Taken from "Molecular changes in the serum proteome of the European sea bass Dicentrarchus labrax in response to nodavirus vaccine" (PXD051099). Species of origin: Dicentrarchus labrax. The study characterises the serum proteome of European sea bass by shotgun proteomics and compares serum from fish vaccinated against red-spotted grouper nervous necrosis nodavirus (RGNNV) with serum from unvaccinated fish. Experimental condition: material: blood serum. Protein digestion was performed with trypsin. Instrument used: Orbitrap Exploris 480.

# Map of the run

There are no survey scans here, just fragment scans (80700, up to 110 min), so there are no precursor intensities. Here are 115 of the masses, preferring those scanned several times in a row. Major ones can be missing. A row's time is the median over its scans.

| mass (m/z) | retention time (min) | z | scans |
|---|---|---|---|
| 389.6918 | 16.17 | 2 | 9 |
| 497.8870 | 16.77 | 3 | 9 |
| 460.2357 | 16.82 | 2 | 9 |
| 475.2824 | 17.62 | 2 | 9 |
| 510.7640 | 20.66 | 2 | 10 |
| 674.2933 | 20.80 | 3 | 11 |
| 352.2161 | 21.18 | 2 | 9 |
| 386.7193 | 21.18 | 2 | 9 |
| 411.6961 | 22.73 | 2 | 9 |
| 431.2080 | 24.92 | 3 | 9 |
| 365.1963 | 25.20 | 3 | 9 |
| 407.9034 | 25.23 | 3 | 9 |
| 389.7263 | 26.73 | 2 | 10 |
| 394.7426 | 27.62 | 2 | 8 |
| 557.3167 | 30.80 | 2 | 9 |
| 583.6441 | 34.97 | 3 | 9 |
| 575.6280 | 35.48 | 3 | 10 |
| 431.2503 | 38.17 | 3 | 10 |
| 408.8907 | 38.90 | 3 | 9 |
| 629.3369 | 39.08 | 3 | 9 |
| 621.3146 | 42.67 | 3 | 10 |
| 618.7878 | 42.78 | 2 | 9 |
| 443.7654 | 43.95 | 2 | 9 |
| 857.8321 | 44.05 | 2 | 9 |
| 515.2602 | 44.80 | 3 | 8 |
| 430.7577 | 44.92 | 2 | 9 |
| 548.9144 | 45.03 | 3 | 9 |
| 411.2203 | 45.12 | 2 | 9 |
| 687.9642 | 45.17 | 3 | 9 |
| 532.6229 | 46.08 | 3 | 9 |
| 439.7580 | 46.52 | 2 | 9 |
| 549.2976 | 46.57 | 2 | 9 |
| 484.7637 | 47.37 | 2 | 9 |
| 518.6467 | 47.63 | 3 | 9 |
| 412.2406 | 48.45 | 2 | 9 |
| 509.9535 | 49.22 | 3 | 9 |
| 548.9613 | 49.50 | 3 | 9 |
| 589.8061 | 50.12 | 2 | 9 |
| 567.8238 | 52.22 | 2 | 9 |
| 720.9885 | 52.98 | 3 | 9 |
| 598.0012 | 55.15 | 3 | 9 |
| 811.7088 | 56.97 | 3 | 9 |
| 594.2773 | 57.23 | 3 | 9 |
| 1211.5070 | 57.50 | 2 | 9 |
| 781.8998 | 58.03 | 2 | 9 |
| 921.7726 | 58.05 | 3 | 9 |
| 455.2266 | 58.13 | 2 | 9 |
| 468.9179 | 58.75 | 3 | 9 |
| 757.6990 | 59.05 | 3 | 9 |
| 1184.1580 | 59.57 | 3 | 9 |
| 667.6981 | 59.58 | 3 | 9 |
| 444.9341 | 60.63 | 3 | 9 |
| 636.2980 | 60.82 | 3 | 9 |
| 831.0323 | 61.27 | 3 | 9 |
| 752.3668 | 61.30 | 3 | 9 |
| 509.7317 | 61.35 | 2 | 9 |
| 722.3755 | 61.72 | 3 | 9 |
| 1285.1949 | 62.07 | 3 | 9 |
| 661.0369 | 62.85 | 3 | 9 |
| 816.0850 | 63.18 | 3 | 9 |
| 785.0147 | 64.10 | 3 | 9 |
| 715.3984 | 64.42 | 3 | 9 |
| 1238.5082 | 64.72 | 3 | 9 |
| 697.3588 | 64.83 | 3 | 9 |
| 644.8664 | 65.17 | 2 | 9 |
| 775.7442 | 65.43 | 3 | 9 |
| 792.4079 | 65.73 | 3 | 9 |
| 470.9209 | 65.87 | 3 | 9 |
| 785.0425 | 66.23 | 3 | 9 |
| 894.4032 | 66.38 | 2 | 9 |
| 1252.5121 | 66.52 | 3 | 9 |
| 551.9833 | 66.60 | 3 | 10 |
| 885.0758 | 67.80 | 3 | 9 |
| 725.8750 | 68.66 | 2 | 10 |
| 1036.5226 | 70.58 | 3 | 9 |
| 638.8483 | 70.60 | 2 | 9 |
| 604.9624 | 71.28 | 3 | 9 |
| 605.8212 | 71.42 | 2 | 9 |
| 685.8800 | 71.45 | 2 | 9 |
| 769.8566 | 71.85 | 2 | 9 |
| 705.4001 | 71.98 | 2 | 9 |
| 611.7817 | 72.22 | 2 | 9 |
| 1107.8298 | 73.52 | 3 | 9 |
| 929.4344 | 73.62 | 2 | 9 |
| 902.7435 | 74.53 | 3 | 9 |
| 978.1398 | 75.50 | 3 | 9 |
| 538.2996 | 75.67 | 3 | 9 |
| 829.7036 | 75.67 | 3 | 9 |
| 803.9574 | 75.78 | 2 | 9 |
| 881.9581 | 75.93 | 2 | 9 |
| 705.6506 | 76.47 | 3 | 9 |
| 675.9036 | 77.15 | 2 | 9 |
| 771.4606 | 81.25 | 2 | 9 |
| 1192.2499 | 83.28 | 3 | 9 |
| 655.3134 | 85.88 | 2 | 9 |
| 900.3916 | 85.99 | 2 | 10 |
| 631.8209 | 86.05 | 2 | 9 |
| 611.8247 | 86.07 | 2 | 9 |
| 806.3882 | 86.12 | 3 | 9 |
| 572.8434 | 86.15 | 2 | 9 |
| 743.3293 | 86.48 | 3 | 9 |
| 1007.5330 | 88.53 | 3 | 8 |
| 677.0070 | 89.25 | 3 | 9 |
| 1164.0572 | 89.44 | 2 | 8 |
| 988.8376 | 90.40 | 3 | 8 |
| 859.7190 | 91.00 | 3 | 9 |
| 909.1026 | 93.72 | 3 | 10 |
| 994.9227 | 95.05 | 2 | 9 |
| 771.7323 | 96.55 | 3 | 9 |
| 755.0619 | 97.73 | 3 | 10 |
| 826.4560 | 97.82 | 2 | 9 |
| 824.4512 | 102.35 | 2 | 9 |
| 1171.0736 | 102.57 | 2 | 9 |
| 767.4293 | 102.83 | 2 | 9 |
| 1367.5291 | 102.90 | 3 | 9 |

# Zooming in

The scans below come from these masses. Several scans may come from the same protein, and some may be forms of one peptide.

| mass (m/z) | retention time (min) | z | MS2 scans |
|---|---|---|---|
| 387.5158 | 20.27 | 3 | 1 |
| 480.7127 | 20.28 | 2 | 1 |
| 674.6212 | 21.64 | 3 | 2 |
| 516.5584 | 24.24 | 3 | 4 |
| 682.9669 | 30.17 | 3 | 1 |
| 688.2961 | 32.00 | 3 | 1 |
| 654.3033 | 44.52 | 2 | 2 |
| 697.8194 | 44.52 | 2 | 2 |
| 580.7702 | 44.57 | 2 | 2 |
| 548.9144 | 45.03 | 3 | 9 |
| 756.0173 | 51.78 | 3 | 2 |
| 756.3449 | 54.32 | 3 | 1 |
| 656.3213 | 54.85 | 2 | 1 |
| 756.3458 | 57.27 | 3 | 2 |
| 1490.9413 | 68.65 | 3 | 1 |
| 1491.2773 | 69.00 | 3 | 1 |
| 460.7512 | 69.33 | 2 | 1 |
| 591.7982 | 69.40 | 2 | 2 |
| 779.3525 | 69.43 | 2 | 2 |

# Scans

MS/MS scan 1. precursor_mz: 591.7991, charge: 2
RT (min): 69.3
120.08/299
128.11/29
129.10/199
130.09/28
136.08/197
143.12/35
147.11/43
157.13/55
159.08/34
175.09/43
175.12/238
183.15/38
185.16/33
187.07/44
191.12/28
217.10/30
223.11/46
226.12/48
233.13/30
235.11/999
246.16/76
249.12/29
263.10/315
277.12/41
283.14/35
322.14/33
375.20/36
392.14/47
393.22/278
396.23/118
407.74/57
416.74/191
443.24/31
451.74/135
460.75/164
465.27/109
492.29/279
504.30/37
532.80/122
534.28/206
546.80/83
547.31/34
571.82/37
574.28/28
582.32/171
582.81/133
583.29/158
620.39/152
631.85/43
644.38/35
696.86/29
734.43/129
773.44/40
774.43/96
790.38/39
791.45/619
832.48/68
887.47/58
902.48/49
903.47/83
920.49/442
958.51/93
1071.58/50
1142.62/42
Putative peptide: DFEGNKVFAR (firm)
Assigned peaks:
ion	m/z
y1+	175.12
y2+	246.16
y3+	393.22
y4+	492.29
y5+	620.39
y6+	734.43
y7+	791.45
y7++	396.23
y8+	920.49
y8++	460.75
y9++	534.28
b2+	263.10
b3+	392.14
b7+	790.38
y7-NH3+	774.43
y8-H2O+	902.48
y8-NH3+	903.47
y8-H2O++	451.74
a2+	235.11
precursor-NH3++	583.29
EG-CO internal	159.08
EG internal	187.07
FE-CO internal	249.12
FE internal	277.12
imm. F	120.08

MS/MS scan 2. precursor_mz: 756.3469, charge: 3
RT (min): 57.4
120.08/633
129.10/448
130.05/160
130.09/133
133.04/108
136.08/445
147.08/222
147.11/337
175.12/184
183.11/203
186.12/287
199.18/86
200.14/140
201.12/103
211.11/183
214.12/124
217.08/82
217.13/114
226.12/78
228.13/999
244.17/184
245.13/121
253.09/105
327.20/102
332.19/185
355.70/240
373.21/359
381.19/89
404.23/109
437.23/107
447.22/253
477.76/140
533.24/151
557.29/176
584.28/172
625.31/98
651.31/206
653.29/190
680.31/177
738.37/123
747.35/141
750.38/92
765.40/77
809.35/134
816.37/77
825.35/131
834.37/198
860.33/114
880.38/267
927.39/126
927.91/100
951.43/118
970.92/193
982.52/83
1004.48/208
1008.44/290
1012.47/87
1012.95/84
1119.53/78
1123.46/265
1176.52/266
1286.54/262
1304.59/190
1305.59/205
Putative peptide: LNVSGFTDEGAGDGLSYHN(+0.98)GQK (firm)
Assigned peaks:
ion	m/z
y1+	147.11
y3+	332.19
y4+	447.22
y5+	584.28
y6+	747.35
y7+	834.37
y9+	1004.48
y11+	1176.52
y13+	1304.59
y16++	825.35
y18++	927.39
y19++	970.92
b2+	228.13
b3+	327.20
y1-H2O+	129.10
y1-NH3+	130.09
y7-H2O+	816.37
b2-NH3+	211.11
a2+	200.14
LS-H2O internal	183.11
NV-CO internal	186.12
LS internal	201.12
NV internal	214.12
TD internal	217.08
HN(+0.98) internal	253.09
imm. F	120.08
imm. Y	136.08
y13+ iso1	1305.59

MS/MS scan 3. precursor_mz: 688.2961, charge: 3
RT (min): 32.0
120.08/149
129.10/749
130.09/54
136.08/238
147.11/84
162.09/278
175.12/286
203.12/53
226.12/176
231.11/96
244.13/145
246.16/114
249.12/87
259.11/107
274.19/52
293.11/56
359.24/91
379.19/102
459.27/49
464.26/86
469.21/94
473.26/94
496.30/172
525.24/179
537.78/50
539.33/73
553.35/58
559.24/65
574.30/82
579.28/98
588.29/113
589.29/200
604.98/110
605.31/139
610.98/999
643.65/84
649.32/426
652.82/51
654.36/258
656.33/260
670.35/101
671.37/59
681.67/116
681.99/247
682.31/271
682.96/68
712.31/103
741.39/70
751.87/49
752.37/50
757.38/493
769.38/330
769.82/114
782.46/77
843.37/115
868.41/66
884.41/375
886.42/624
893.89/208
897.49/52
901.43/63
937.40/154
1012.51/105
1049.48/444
Putative peptide: (+42.01)-FSTFDKDQDSSDRNC(+57.02)AK (speculative)
Assigned peaks:
ion	m/z
y1+	147.11
y8+	937.40
y8++	469.21
y12++	712.31
y13++	769.82
y15++	893.89
b4+	525.24
b14++	843.37
y1-H2O+	129.10
y1-NH3+	130.09
b2-H2O+	259.11
a1+	162.09
a2+	249.12
imm. F	120.08

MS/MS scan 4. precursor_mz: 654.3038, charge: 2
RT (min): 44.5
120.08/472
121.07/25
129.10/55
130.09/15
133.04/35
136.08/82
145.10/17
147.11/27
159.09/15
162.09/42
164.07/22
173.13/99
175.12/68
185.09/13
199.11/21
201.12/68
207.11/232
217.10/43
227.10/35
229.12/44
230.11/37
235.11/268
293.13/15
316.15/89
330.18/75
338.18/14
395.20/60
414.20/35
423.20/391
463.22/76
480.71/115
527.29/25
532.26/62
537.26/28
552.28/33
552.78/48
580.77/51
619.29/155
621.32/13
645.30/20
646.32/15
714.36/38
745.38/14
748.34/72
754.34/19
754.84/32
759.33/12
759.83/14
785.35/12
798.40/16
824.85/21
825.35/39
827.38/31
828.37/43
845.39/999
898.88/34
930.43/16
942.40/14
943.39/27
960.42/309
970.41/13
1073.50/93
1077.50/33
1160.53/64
Putative peptide: FSIDPESHGYR (firm)
Assigned peaks:
ion	m/z
y1+	175.12
y2+	338.18
y3+	395.20
y4+	532.26
y5+	619.29
y6+	748.34
y7+	845.39
y7++	423.20
y8+	960.42
y8++	480.71
y9+	1073.50
y9++	537.26
y10+	1160.53
y10++	580.77
b2+	235.11
b4+	463.22
y7-H2O+	827.38
y7-NH3+	828.37
y7-H2O++	414.20
y8-H2O+	942.40
y8-NH3+	943.39
b2-H2O+	217.10
b3-H2O+	330.18
a2+	207.11
precursor-H2O++	645.30
SI-CO internal	173.13
PE-CO internal	199.11
SI internal	201.12
PE internal	227.10
ID internal	229.12
SID internal	316.15
imm. F	120.08
imm. Y	136.08

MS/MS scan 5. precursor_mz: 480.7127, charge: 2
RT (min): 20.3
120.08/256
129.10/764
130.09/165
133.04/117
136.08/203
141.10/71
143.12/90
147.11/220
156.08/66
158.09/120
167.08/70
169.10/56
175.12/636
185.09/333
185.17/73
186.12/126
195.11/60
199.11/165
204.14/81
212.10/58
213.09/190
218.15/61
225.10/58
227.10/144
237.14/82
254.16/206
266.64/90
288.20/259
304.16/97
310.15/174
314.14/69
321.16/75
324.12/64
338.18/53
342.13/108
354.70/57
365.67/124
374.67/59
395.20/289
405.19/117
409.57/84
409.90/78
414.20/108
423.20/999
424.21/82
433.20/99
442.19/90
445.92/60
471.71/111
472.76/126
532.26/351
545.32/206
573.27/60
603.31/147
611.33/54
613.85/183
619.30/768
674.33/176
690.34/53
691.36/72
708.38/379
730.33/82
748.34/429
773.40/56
Compared with scan 4, this peptide measures about 347.18 Da lighter. The peaks in common include that scan's y1+, y2+, y3+, y4+, y5+, y6+ and y7++.
Putative peptide: DPESHGYR (firm)
Assigned peaks:
ion	m/z
y1+	175.12
y2+	338.18
y3+	395.20
y4+	532.26
y4++	266.64
y5+	619.30
y5++	310.15
y6+	748.34
y6++	374.67
y7++	423.20
b2+	213.09
b3+	342.13
y1-NH3+	158.09
y2-NH3+	321.16
y6-H2O+	730.33
y6-H2O++	365.67
y7-H2O++	414.20
b3-H2O+	324.12
a2+	185.09
a3+	314.14
PE-CO internal	199.11
SH internal	225.10
PE internal	227.10
imm. Y	136.08

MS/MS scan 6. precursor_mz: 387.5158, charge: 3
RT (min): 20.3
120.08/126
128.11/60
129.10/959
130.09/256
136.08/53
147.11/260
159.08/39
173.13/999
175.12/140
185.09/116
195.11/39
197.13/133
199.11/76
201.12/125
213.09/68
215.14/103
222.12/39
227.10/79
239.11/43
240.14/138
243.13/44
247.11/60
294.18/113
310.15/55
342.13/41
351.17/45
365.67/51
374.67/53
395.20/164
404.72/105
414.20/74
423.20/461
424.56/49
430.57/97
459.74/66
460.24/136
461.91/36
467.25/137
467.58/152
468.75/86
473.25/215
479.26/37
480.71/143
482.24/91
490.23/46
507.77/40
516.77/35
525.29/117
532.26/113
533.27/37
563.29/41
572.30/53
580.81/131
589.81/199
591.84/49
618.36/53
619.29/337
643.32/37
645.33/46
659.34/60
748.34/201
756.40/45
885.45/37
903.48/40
Relative to scan 4, this peptide measures about 147.07 Da lighter. The peaks in common include that scan's y1+, y3+, y4+, y5+, y6+, y7++ and y8++.
Putative peptide: SIDPESHGYR (firm)
Assigned peaks:
ion	m/z
y1+	175.12
y3+	395.20
y4+	532.26
y5+	619.29
y5++	310.15
y6+	748.34
y6++	374.67
y7++	423.20
y8++	480.71
b2+	201.12
y6-H2O++	365.67
y7-H2O++	414.20
a2+	173.13
DPE internal	342.13
imm. Y	136.08

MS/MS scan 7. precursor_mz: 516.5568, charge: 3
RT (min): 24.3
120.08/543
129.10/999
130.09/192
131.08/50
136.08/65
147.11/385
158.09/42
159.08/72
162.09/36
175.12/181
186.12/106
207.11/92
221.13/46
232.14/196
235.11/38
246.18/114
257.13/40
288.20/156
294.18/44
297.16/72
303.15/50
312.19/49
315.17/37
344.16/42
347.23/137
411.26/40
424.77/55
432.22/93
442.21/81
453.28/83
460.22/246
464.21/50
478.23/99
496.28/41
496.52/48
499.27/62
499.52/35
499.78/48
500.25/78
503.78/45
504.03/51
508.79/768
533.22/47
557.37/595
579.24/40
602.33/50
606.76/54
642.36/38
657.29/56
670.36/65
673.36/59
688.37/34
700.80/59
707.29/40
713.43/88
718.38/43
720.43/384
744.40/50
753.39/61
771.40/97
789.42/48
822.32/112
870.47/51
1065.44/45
Putative peptide: FSTFDKDQDSSDR (firm)
Assigned peaks:
ion	m/z
y1+	175.12
y4+	464.21
y5+	579.24
y6+	707.29
y7+	822.32
y9+	1065.44
y9++	533.22
y10++	606.76
y11++	657.29
y12++	700.80
b2+	235.11
y1-NH3+	158.09
a2+	207.11
imm. F	120.08

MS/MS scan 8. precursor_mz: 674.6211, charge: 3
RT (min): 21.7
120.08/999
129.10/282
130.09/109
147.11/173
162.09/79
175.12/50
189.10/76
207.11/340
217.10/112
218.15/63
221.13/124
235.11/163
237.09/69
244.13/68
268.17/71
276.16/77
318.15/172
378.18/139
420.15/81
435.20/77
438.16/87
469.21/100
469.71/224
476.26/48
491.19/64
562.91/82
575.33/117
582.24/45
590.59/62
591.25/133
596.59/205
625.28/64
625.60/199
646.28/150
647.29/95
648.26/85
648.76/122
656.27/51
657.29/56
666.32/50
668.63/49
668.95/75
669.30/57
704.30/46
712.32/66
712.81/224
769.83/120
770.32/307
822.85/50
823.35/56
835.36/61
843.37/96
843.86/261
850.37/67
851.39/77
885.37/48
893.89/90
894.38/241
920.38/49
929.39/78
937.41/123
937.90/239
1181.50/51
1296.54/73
Putative peptide: FSTFDKDQDSSDRN(+0.98)C(+57.02)AK (tentative); else FSTFDKDQ(+0.98)DSSDRNC(+57.02)AK (tentative)
Assigned peaks for the first candidate:
ion	m/z
y1+	147.11
y2+	218.15
y3+	378.18
y8++	469.71
y10+	1181.50
y10++	591.25
y11++	648.76
y12++	712.81
y13++	770.32
y14++	843.86
y14+++	562.91
y15++	894.38
y15+++	596.59
y16++	937.90
y16+++	625.60
b2+	235.11
b14++	822.85
y1-H2O+	129.10
y1-NH3+	130.09
y8-H2O+	920.38
y10-H2O++	582.24
y12-NH3++	704.30
y14-NH3++	835.36
y15-H2O++	885.37
b2-H2O+	217.10
b3-H2O+	318.15
a2+	207.11
precursor-H2O+++	668.63
precursor-NH3+++	668.95
DK internal	244.13
imm. F	120.08
b14++ iso1	823.35

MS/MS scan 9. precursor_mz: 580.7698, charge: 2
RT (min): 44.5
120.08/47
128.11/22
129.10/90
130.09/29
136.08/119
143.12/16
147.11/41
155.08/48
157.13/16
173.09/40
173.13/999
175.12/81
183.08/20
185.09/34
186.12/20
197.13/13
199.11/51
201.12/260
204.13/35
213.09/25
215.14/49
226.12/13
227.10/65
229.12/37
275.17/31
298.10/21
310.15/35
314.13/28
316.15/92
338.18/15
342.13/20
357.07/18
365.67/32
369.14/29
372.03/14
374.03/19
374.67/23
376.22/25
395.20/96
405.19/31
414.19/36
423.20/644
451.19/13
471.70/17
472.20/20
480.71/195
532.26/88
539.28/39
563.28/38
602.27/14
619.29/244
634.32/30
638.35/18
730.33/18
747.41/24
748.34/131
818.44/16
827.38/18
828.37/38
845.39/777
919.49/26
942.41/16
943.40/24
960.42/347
The same neutral mass as scan 6, in a different charge state, but 24 min later. Recurring here: that scan's y3+, y4+, y5+, y5++, y6+, y6++, y7++ and y8++.
Putative peptide: SIDPESHGYR (firm)
Assigned peaks:
ion	m/z
y1+	175.12
y2+	338.18
y3+	395.20
y4+	532.26
y5+	619.29
y5++	310.15
y6+	748.34
y6++	374.67
y7+	845.39
y7++	423.20
y8+	960.42
y8++	480.71
b2+	201.12
b3+	316.15
y5-NH3+	602.27
y6-H2O+	730.33
y6-H2O++	365.67
y7-H2O+	827.38
y7-NH3+	828.37
y7-H2O++	414.19
y8-H2O+	942.41
y8-H2O++	471.70
y8-NH3++	472.20
a2+	173.13
DP-CO internal	185.09
PE-CO internal	199.11
DP internal	213.09
PE internal	227.10
ID internal	229.12
PES internal	314.13
DPE internal	342.13
PESH internal	451.19
imm. Y	136.08

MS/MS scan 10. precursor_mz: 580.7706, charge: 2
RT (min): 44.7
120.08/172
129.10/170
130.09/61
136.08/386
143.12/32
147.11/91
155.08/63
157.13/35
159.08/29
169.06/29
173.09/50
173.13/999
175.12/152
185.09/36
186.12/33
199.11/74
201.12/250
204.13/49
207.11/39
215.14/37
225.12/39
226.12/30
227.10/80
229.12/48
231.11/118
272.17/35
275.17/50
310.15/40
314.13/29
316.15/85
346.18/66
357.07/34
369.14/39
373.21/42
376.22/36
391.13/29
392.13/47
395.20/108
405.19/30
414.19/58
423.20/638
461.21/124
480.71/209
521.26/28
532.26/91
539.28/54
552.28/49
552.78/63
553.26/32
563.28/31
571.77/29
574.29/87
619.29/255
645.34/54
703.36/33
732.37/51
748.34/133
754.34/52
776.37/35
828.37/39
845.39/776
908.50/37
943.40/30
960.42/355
The same neutral mass as scan 6, at another charge, but 24 min later. The peaks in common include that scan's y1+, y3+, y4+, y5+, y5++, y6+, y7++ and y8++.
Putative peptide: SIDPESHGYR (firm)
Assigned peaks:
ion	m/z
y1+	175.12
y3+	395.20
y4+	532.26
y5+	619.29
y5++	310.15
y6+	748.34
y7+	845.39
y7++	423.20
y8+	960.42
y8++	480.71
b2+	201.12
b3+	316.15
y7-NH3+	828.37
y7-H2O++	414.19
a2+	173.13
precursor-H2O++	571.77
PE-CO internal	199.11
PE internal	227.10
ID internal	229.12
PES internal	314.13
imm. Y	136.08

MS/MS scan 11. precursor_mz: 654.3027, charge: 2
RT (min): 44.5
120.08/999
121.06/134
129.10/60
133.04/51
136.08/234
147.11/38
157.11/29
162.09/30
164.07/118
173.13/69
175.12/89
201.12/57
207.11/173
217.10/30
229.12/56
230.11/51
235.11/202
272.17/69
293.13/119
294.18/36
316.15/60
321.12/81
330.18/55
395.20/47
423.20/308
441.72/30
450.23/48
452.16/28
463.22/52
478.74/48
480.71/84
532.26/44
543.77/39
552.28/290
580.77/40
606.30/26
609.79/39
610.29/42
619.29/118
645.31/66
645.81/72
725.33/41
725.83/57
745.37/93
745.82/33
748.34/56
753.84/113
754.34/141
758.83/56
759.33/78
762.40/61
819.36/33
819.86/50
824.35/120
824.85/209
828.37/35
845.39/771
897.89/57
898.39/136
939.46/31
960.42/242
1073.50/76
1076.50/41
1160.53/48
The same precursor as scan 4 and at about the same time. Recurring here: scan 4's y6+, y7+, y7++, y8+, y8++, y9+, y10+ and y10++.
Putative peptide: FSIDPESHGYR (firm)
Assigned peaks:
ion	m/z
y1+	175.12
y3+	395.20
y4+	532.26
y5+	619.29
y6+	748.34
y7+	845.39
y7++	423.20
y8+	960.42
y8++	480.71
y9+	1073.50
y10+	1160.53
y10++	580.77
b2+	235.11
b4+	463.22
y1-H2O+	157.11
y7-NH3+	828.37
b2-H2O+	217.10
b3-H2O+	330.18
a2+	207.11
SI-CO internal	173.13
SI internal	201.12
ID internal	229.12
SID internal	316.15
imm. F	120.08
imm. Y	136.08

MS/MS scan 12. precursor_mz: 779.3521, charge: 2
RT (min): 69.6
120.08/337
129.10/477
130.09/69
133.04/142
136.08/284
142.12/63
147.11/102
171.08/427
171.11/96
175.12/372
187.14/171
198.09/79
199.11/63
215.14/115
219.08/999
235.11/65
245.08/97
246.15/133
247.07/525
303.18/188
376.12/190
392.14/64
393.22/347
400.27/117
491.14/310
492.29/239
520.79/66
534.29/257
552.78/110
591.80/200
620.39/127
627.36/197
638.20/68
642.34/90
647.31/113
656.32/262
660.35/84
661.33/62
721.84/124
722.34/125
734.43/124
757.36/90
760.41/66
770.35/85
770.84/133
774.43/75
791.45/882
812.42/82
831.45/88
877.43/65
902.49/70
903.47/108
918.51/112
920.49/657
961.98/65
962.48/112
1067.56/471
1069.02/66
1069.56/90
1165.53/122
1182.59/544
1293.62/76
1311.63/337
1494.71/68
Compared with scan 1, this peptide measures about 375.11 Da heavier. The peaks in common include that scan's y2+, y3+, y4+, y5+, y6+, y7+, y8+ and y9++.
Putative peptide: DMEDFEGNKVFAR (firm)
Assigned peaks:
ion	m/z
y1+	175.12
y2+	246.15
y3+	393.22
y4+	492.29
y5+	620.39
y6+	734.43
y7+	791.45
y8+	920.49
y9+	1067.56
y9++	534.29
y10+	1182.59
y10++	591.80
y11+	1311.63
y11++	656.32
y12++	721.84
b2+	247.07
b3+	376.12
b4+	491.14
y7-NH3+	774.43
y8-H2O+	902.49
y8-NH3+	903.47
y11-H2O+	1293.62
y11-H2O++	647.31
a2+	219.08
precursor-H2O++	770.35
precursor-NH3++	770.84
ED internal	245.08
EDF internal	392.14
imm. F	120.08
y12++ iso1	722.34

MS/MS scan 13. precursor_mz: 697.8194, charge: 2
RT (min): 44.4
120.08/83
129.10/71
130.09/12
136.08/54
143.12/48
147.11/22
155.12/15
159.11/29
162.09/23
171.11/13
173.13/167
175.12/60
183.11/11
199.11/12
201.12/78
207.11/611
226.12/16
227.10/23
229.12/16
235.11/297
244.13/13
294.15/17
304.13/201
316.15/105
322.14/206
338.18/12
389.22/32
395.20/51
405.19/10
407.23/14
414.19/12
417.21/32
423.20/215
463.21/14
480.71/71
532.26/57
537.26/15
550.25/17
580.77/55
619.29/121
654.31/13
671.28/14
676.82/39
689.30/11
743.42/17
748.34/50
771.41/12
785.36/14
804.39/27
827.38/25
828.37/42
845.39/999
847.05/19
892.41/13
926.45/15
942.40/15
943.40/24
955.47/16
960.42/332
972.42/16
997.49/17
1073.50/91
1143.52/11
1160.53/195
Relative to scan 4, the neutral mass is about 87.03 Da heavier. Recurring here: scan 4's y7+, y7++, y8+, y8++, y9+, y9++, y10+ and y10++. Moved by the same mass: that scan's b2+ to 322.14 (b3+ here), b4+ to 550.25 (b5+ here).
Putative peptide: SFSIDPESHGYR (firm)
Assigned peaks:
ion	m/z
y1+	175.12
y2+	338.18
y3+	395.20
y4+	532.26
y5+	619.29
y6+	748.34
y7+	845.39
y7++	423.20
y8+	960.42
y8++	480.71
y9+	1073.50
y9++	537.26
y10+	1160.53
y10++	580.77
y11++	654.31
b2+	235.11
b3+	322.14
b5+	550.25
y7-H2O+	827.38
y7-NH3+	828.37
y7-H2O++	414.19
y8-H2O+	942.40
y8-NH3+	943.40
b3-H2O+	304.13
b4-H2O+	417.21
a2+	207.11
a3+	294.15
precursor-NH3++	689.30
SI-CO internal	173.13
SI-H2O internal	183.11
PE-CO internal	199.11
SI internal	201.12
PE internal	227.10
ID internal	229.12
SID internal	316.15
imm. F	120.08
imm. Y	136.08

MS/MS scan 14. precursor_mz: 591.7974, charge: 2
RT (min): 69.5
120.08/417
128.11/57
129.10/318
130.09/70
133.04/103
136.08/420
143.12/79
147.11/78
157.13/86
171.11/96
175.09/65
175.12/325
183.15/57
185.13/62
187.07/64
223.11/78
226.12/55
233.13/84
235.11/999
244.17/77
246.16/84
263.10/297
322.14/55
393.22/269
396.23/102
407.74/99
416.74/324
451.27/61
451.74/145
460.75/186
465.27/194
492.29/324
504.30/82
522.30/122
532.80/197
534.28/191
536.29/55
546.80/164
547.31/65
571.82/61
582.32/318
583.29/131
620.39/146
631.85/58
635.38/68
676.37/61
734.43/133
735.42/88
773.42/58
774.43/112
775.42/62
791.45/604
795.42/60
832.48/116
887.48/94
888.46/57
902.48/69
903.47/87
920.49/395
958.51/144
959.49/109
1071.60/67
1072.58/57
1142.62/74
Same precursor as scan 1 and at about the same time. Recurring here: scan 1's y4+, y5+, y6+, y7+, y7++, y8+, y8++ and y9++.
Putative peptide: DFEGNKVFAR (firm)
Assigned peaks:
ion	m/z
y1+	175.12
y2+	246.16
y3+	393.22
y4+	492.29
y5+	620.39
y6+	734.43
y7+	791.45
y7++	396.23
y8+	920.49
y8++	460.75
y9++	534.28
b2+	263.10
y7-NH3+	774.43
y8-H2O+	902.48
y8-NH3+	903.47
y8-H2O++	451.74
a2+	235.11
precursor-NH3++	583.29
EG internal	187.07
imm. F	120.08

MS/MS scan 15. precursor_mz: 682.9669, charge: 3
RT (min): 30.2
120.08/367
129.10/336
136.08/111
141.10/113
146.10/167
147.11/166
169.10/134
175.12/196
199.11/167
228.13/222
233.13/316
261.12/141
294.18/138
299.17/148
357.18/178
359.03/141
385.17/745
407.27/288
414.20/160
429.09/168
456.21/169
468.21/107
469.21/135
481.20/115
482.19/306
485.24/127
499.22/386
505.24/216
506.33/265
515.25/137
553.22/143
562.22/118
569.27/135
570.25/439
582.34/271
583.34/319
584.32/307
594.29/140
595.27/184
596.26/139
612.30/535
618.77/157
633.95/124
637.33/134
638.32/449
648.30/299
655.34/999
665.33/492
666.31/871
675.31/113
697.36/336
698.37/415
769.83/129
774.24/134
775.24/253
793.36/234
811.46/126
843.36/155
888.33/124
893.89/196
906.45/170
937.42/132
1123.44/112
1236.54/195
Putative peptide: (+26.02)-FSTFDKDQDSSDRNC(+57.02)AK (speculative)
Assigned peaks:
ion	m/z
y1+	147.11
y8+	937.42
y8++	469.21
y13++	769.83
y14++	843.36
y15++	893.89
y15+++	596.26
b2+	261.12
y1-H2O+	129.10
a1+	146.10
a2+	233.13
imm. F	120.08

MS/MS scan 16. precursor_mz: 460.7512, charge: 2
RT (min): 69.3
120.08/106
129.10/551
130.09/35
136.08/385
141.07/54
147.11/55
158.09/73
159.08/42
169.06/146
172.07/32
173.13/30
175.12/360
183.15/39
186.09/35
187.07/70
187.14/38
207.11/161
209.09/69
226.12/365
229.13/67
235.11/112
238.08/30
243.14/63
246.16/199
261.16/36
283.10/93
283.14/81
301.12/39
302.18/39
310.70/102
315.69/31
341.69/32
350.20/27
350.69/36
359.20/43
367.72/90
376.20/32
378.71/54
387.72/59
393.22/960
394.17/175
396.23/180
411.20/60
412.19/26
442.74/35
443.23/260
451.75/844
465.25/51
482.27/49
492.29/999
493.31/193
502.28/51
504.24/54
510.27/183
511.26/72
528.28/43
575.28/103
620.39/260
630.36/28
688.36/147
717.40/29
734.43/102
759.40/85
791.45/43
Compared with scan 14, the neutral mass is about 262.09 Da lighter. Shared peaks include scan 14's y1+, y2+, y3+, y4+, y5+, y6+, y7+ and y7++.
Putative peptide: EGNKVFAR (firm)
Assigned peaks:
ion	m/z
y1+	175.12
y2+	246.16
y3+	393.22
y4+	492.29
y5+	620.39
y5++	310.70
y6+	734.43
y6++	367.72
y7+	791.45
y7++	396.23
b2+	187.07
b3+	301.12
b5+	528.28
y1-NH3+	158.09
y2-NH3+	229.13
y3-NH3+	376.20
y5-NH3++	302.18
y6-NH3+	717.40
y6-NH3++	359.20
y7-NH3++	387.72
b2-H2O+	169.06
b3-H2O+	283.10
b4-H2O+	411.20
b5-H2O+	510.27
a2+	159.08
precursor-H2O++	451.75
GN internal	172.07
NK internal	243.14
imm. F	120.08

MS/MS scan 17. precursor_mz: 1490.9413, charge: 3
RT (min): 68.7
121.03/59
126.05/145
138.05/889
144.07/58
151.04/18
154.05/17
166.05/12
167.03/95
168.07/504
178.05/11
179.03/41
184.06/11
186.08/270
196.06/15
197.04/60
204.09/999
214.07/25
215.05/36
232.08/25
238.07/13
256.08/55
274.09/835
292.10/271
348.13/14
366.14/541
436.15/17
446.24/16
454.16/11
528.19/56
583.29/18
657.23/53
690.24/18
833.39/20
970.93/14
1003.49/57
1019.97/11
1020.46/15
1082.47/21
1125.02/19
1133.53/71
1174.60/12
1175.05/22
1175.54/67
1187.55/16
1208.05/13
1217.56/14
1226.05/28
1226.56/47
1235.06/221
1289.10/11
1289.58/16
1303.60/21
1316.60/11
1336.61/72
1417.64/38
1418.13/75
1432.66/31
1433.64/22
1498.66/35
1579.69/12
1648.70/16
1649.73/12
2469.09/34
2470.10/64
Putative peptide: LN(+2204.77)VSGFTDEGAGDGLSYHNGQK (good)
Assigned peaks:
ion	m/z
y4+	446.24
y5+	583.29
y7+	833.39
y9+	1003.49
y11+	1175.54
y13+	1303.60
y14+	1432.66
y16+	1648.70
y20++	1019.97
b10+	1020.46
b15+	1433.64
oxonium HexNAc fragment	138.05
oxonium HexNAc fragment	144.07
oxonium HexNAc-2H2O	168.07
oxonium HexNAc-H2O	186.08
oxonium HexNAc	204.09
oxonium NeuAc-H2O	274.09
oxonium NeuAc	292.10
oxonium HexHexNAc	366.14
oxonium Hex2HexNAc	528.19
oxonium HexHexNAcNeuAc	657.23
Y0++	1133.53
Y1++	1235.06
Y2++	1336.61
Y3++	1417.64
Y4++	1498.66
Y5++	1579.69
Y1+	2469.09
Y3++ iso1	1418.13
Y1+ iso1	2470.10

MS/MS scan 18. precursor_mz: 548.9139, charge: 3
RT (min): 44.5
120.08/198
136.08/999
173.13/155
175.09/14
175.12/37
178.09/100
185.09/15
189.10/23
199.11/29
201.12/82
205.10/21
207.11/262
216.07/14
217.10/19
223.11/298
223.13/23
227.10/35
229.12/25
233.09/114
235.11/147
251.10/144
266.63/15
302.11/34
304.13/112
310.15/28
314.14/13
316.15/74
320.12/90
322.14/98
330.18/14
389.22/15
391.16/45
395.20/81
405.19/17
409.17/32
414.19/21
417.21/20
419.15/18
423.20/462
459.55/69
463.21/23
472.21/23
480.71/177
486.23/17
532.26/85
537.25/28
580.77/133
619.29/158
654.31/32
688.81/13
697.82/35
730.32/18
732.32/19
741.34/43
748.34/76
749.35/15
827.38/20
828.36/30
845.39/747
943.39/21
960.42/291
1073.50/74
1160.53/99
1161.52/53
Against scan 13, this peptide measures about 250.10 Da heavier. The peaks in common include that scan's y7++, y8+, y8++, y9+, y9++, y10+, y10++ and y11++.
Putative peptide: YSSFSIDPESHGYR (firm)
Assigned peaks:
ion	m/z
y1+	175.12
y3+	395.20
y4+	532.26
y4++	266.63
y5+	619.29
y5++	310.15
y6+	748.34
y7+	845.39
y7++	423.20
y8+	960.42
y8++	480.71
y9+	1073.50
y9++	537.25
y10+	1160.53
y10++	580.77
y11++	654.31
y12++	697.82
y13++	741.34
b2+	251.10
y6-H2O+	730.32
y7-H2O+	827.38
y7-NH3+	828.36
y7-H2O++	414.19
y8-NH3+	943.39
y12-H2O++	688.81
y13-H2O++	732.32
b2-H2O+	233.09
b3-H2O+	320.12
a2+	223.11
SI-CO internal	173.13
PE-CO internal	199.11
SI internal	201.12
SF-CO internal	207.11
SF-H2O internal	217.10
PE internal	227.10
ID internal	229.12
SF internal	235.11
SSF-H2O internal	304.13
SID internal	316.15
SSF internal	322.14
SSFS internal	409.17
FSID internal	463.21
imm. F	120.08
imm. Y	136.08

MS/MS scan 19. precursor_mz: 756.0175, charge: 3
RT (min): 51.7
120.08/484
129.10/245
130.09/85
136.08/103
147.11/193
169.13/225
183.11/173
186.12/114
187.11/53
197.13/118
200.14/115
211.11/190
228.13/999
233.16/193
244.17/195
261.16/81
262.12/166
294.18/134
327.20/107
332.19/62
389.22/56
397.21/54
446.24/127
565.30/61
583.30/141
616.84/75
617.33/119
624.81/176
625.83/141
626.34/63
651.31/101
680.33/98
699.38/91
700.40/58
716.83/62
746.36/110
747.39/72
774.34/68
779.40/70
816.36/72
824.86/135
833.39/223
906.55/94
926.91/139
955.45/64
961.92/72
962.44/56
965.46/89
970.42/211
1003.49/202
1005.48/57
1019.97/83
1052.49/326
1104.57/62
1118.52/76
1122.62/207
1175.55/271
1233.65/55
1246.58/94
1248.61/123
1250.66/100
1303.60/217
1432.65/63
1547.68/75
Against scan 2, the neutral mass is about 0.99 Da lighter. Shared peaks include scan 2's b2+, b3+, y1+ and y3+. Moved by the same mass: scan 2's y4+ to 446.24, y5+ to 583.30, y6+ to 746.36, y7+ to 833.39, y9+ to 1003.49.
Putative peptide: LNVSGFTDEGAGDGLSYHNGQK (firm)
Assigned peaks:
ion	m/z
y1+	147.11
y3+	332.19
y4+	446.24
y5+	583.30
y6+	746.36
y7+	833.39
y9+	1003.49
y10+	1118.52
y11+	1175.55
y12+	1246.58
y13+	1303.60
y14+	1432.65
y14++	716.83
y15+	1547.68
y15++	774.34
y16++	824.86
y18++	926.91
y19++	970.42
y20++	1019.97
b2+	228.13
b3+	327.20
y1-H2O+	129.10
y1-NH3+	130.09
y19-NH3++	961.92
b2-NH3+	211.11
b4-NH3+	397.21
a2+	200.14
VS internal	187.11
imm. F	120.08
imm. Y	136.08

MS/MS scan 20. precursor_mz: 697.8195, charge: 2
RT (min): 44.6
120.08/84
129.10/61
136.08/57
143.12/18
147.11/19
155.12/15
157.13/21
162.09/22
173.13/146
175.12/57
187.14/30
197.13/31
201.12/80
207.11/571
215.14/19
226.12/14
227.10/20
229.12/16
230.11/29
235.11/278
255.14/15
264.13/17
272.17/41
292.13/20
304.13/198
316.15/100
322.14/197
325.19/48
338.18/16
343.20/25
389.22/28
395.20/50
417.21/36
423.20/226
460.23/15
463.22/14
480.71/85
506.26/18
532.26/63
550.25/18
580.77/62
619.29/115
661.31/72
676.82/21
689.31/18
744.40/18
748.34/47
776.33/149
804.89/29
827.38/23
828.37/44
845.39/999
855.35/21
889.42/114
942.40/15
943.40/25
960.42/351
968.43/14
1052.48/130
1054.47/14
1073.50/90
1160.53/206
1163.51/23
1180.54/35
The same precursor as scan 13 and at about the same time. The peaks in common include that scan's y6+, y7+, y7++, y8+, y8++, y9+, y10+ and y10++.
Putative peptide: SFSIDPESHGYR (firm)
Assigned peaks:
ion	m/z
y1+	175.12
y2+	338.18
y3+	395.20
y4+	532.26
y5+	619.29
y6+	748.34
y7+	845.39
y7++	423.20
y8+	960.42
y8++	480.71
y9+	1073.50
y10+	1160.53
y10++	580.77
b2+	235.11
b3+	322.14
b5+	550.25
y7-H2O+	827.38
y7-NH3+	828.37
y8-H2O+	942.40
y8-NH3+	943.40
b3-H2O+	304.13
b4-H2O+	417.21
a2+	207.11
precursor-NH3++	689.31
SI-CO internal	173.13
SI internal	201.12
PE internal	227.10
ID internal	229.12
SID internal	316.15
FSID internal	463.22
imm. F	120.08
imm. Y	136.08

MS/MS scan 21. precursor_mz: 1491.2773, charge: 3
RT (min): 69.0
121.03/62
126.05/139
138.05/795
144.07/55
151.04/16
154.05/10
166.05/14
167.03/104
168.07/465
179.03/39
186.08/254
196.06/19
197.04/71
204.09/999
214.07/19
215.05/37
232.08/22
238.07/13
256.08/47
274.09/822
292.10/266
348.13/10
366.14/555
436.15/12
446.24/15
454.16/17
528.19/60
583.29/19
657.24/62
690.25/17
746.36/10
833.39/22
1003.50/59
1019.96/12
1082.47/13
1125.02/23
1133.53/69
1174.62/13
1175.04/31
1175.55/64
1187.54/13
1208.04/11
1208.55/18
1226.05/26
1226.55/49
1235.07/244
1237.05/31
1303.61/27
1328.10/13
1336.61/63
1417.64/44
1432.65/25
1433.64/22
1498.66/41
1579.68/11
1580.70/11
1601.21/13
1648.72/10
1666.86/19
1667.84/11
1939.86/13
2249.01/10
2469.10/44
Putative peptide: LN(+2204.77)VSGFTDEGAGDGLSYHNGQK via the M+1 peak (good)
Assigned peaks:
ion	m/z
y4+	446.24
y5+	583.29
y6+	746.36
y7+	833.39
y9+	1003.50
y11+	1175.55
y13+	1303.61
y14+	1432.65
y16+	1648.72
y19+	1939.86
y20++	1019.96
b15+	1433.64
oxonium HexNAc fragment	138.05
oxonium HexNAc fragment	144.07
oxonium HexNAc-2H2O	168.07
oxonium HexNAc-H2O	186.08
oxonium HexNAc	204.09
oxonium NeuAc-H2O	274.09
oxonium NeuAc	292.10
oxonium HexHexNAc	366.14
oxonium Hex2HexNAc	528.19
oxonium HexHexNAcNeuAc	657.24
Y0++	1133.53
Y1++	1235.07
Y2++	1336.61
Y3++	1417.64
Y4++	1498.66
Y5++	1579.68
Y1+	2469.10

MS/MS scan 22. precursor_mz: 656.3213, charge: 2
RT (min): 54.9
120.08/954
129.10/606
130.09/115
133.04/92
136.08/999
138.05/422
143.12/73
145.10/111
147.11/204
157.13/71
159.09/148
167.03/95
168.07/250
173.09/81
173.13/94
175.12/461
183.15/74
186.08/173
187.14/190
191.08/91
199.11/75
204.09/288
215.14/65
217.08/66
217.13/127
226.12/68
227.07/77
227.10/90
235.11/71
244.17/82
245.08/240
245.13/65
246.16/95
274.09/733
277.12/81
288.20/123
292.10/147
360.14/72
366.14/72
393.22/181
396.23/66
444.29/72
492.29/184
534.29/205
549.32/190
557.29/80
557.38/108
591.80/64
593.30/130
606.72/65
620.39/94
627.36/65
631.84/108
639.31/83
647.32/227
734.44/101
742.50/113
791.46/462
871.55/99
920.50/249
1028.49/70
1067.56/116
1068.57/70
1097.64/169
Relative to scan 1, this peptide measures about 129.04 Da heavier. The peaks in common include that scan's y3+, y4+, y5+, y6+, y7+, y7++, y8+ and y9++.
Putative peptide: EDFEGNKVFAR (firm)
Assigned peaks:
ion	m/z
y1+	175.12
y2+	246.16
y3+	393.22
y4+	492.29
y5+	620.39
y6+	734.44
y7+	791.46
y7++	396.23
y8+	920.50
y9+	1067.56
y9++	534.29
y10++	591.80
b2+	245.08
b2-H2O+	227.07
a2+	217.08
precursor-H2O++	647.32
imm. F	120.08

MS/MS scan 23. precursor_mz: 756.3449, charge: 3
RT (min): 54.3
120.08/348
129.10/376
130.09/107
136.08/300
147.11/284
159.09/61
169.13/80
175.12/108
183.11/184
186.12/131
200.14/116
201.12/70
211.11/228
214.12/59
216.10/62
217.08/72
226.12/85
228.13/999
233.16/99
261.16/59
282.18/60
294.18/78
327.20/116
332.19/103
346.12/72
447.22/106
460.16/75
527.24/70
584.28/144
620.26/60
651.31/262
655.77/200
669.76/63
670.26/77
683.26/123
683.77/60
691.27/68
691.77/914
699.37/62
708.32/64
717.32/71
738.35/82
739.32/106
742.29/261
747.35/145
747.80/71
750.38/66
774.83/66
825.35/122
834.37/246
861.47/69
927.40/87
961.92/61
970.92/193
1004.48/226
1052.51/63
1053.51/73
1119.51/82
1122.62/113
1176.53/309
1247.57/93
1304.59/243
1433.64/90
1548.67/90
The same precursor as scan 2, but 3 min earlier. Recurring here: scan 2's y6+, y7+, y9+, y11+, y13+, y16++, y18++ and y19++.
Putative peptide: LNVSGFTDEGAGDGLSYHN(+0.98)GQK (firm)
Assigned peaks:
ion	m/z
y1+	147.11
y3+	332.19
y4+	447.22
y5+	584.28
y6+	747.35
y7+	834.37
y9+	1004.48
y10+	1119.51
y11+	1176.53
y12+	1247.57
y13+	1304.59
y14++	717.32
y15+	1548.67
y15++	774.83
y16++	825.35
y18++	927.40
y19++	970.92
b2+	228.13
b3+	327.20
b15+	1433.64
y1-H2O+	129.10
y1-NH3+	130.09
y14-H2O++	708.32
y19-H2O++	961.92
b2-NH3+	211.11
a2+	200.14
LS-H2O internal	183.11
NV-CO internal	186.12
LS internal	201.12
NV internal	214.12
TD internal	217.08
TDE internal	346.12
imm. F	120.08
imm. Y	136.08

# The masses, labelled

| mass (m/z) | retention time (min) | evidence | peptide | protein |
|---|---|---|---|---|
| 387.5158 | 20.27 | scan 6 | SIDPESHGYR | Fibrinogen C-terminal domain-containing protein (A0A8C4DSV2) |
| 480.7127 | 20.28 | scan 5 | DPESHGYR | Fibrinogen C-terminal domain-containing protein (A0A8C4DSV2) |
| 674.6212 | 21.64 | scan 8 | FSTFDKDQDSSDRN(+0.98)C(+57.02)AK (site uncertain) | Fibrinogen C-terminal domain-containing protein (A0A8C4DSV2) |
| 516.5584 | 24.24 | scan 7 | FSTFDKDQDSSDR | Fibrinogen C-terminal domain-containing protein (A0A8C4DSV2) |
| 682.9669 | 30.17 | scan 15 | (+26.02)-FSTFDKDQDSSDRNC(+57.02)AK (only a guess) | Fibrinogen C-terminal domain-containing protein (A0A8C4DSV2), if the peptide is right |
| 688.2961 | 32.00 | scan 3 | (+42.01)-FSTFDKDQDSSDRNC(+57.02)AK (only a guess) | Fibrinogen C-terminal domain-containing protein (A0A8C4DSV2), if the peptide is right |
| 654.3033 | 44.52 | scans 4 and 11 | FSIDPESHGYR | Fibrinogen C-terminal domain-containing protein (A0A8C4DSV2) |
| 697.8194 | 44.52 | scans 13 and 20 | SFSIDPESHGYR | Fibrinogen C-terminal domain-containing protein (A0A8C4DSV2) |
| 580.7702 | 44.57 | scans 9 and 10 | SIDPESHGYR | Fibrinogen C-terminal domain-containing protein (A0A8C4DSV2) |
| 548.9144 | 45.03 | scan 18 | YSSFSIDPESHGYR | Fibrinogen C-terminal domain-containing protein (A0A8C4DSV2) |
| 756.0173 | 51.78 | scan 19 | LNVSGFTDEGAGDGLSYHNGQK | Fibrinogen C-terminal domain-containing protein (A0A8C4DSV2) |
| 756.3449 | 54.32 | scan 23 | LNVSGFTDEGAGDGLSYHN(+0.98)GQK | Fibrinogen C-terminal domain-containing protein (A0A8C4DSV2) |
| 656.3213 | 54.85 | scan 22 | EDFEGNKVFAR | Fibrinogen C-terminal domain-containing protein (A0A8C4DSV2) |
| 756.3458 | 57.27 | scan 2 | LNVSGFTDEGAGDGLSYHN(+0.98)GQK | Fibrinogen C-terminal domain-containing protein (A0A8C4DSV2) |
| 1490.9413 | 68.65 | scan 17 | LN(+2204.77)VSGFTDEGAGDGLSYHNGQK | Fibrinogen C-terminal domain-containing protein (A0A8C4DSV2) |
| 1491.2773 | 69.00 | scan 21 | LN(+2204.77)VSGFTDEGAGDGLSYHNGQK via the M+1 peak | Fibrinogen C-terminal domain-containing protein (A0A8C4DSV2) |
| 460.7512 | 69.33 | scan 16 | EGNKVFAR | Fibrinogen C-terminal domain-containing protein (A0A8C4DSV2) |
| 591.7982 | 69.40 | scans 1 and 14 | DFEGNKVFAR | Fibrinogen C-terminal domain-containing protein (A0A8C4DSV2) |
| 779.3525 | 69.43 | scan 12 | DMEDFEGNKVFAR | Fibrinogen C-terminal domain-containing protein (A0A8C4DSV2) |

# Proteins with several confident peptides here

- Scans 1, 2, 4, 5, 6, 7, 8, 9, 10, 11, 12, 13, 14, 16, 17, 18, 19, 20, 21, 22 and 23: 12 peptides of Fibrinogen C-terminal domain-containing protein (LOC127374614, A0A8C4DSV2). These scans cover residues 146-211 of its 267 residues. Scans 3 and 15 may belong here too.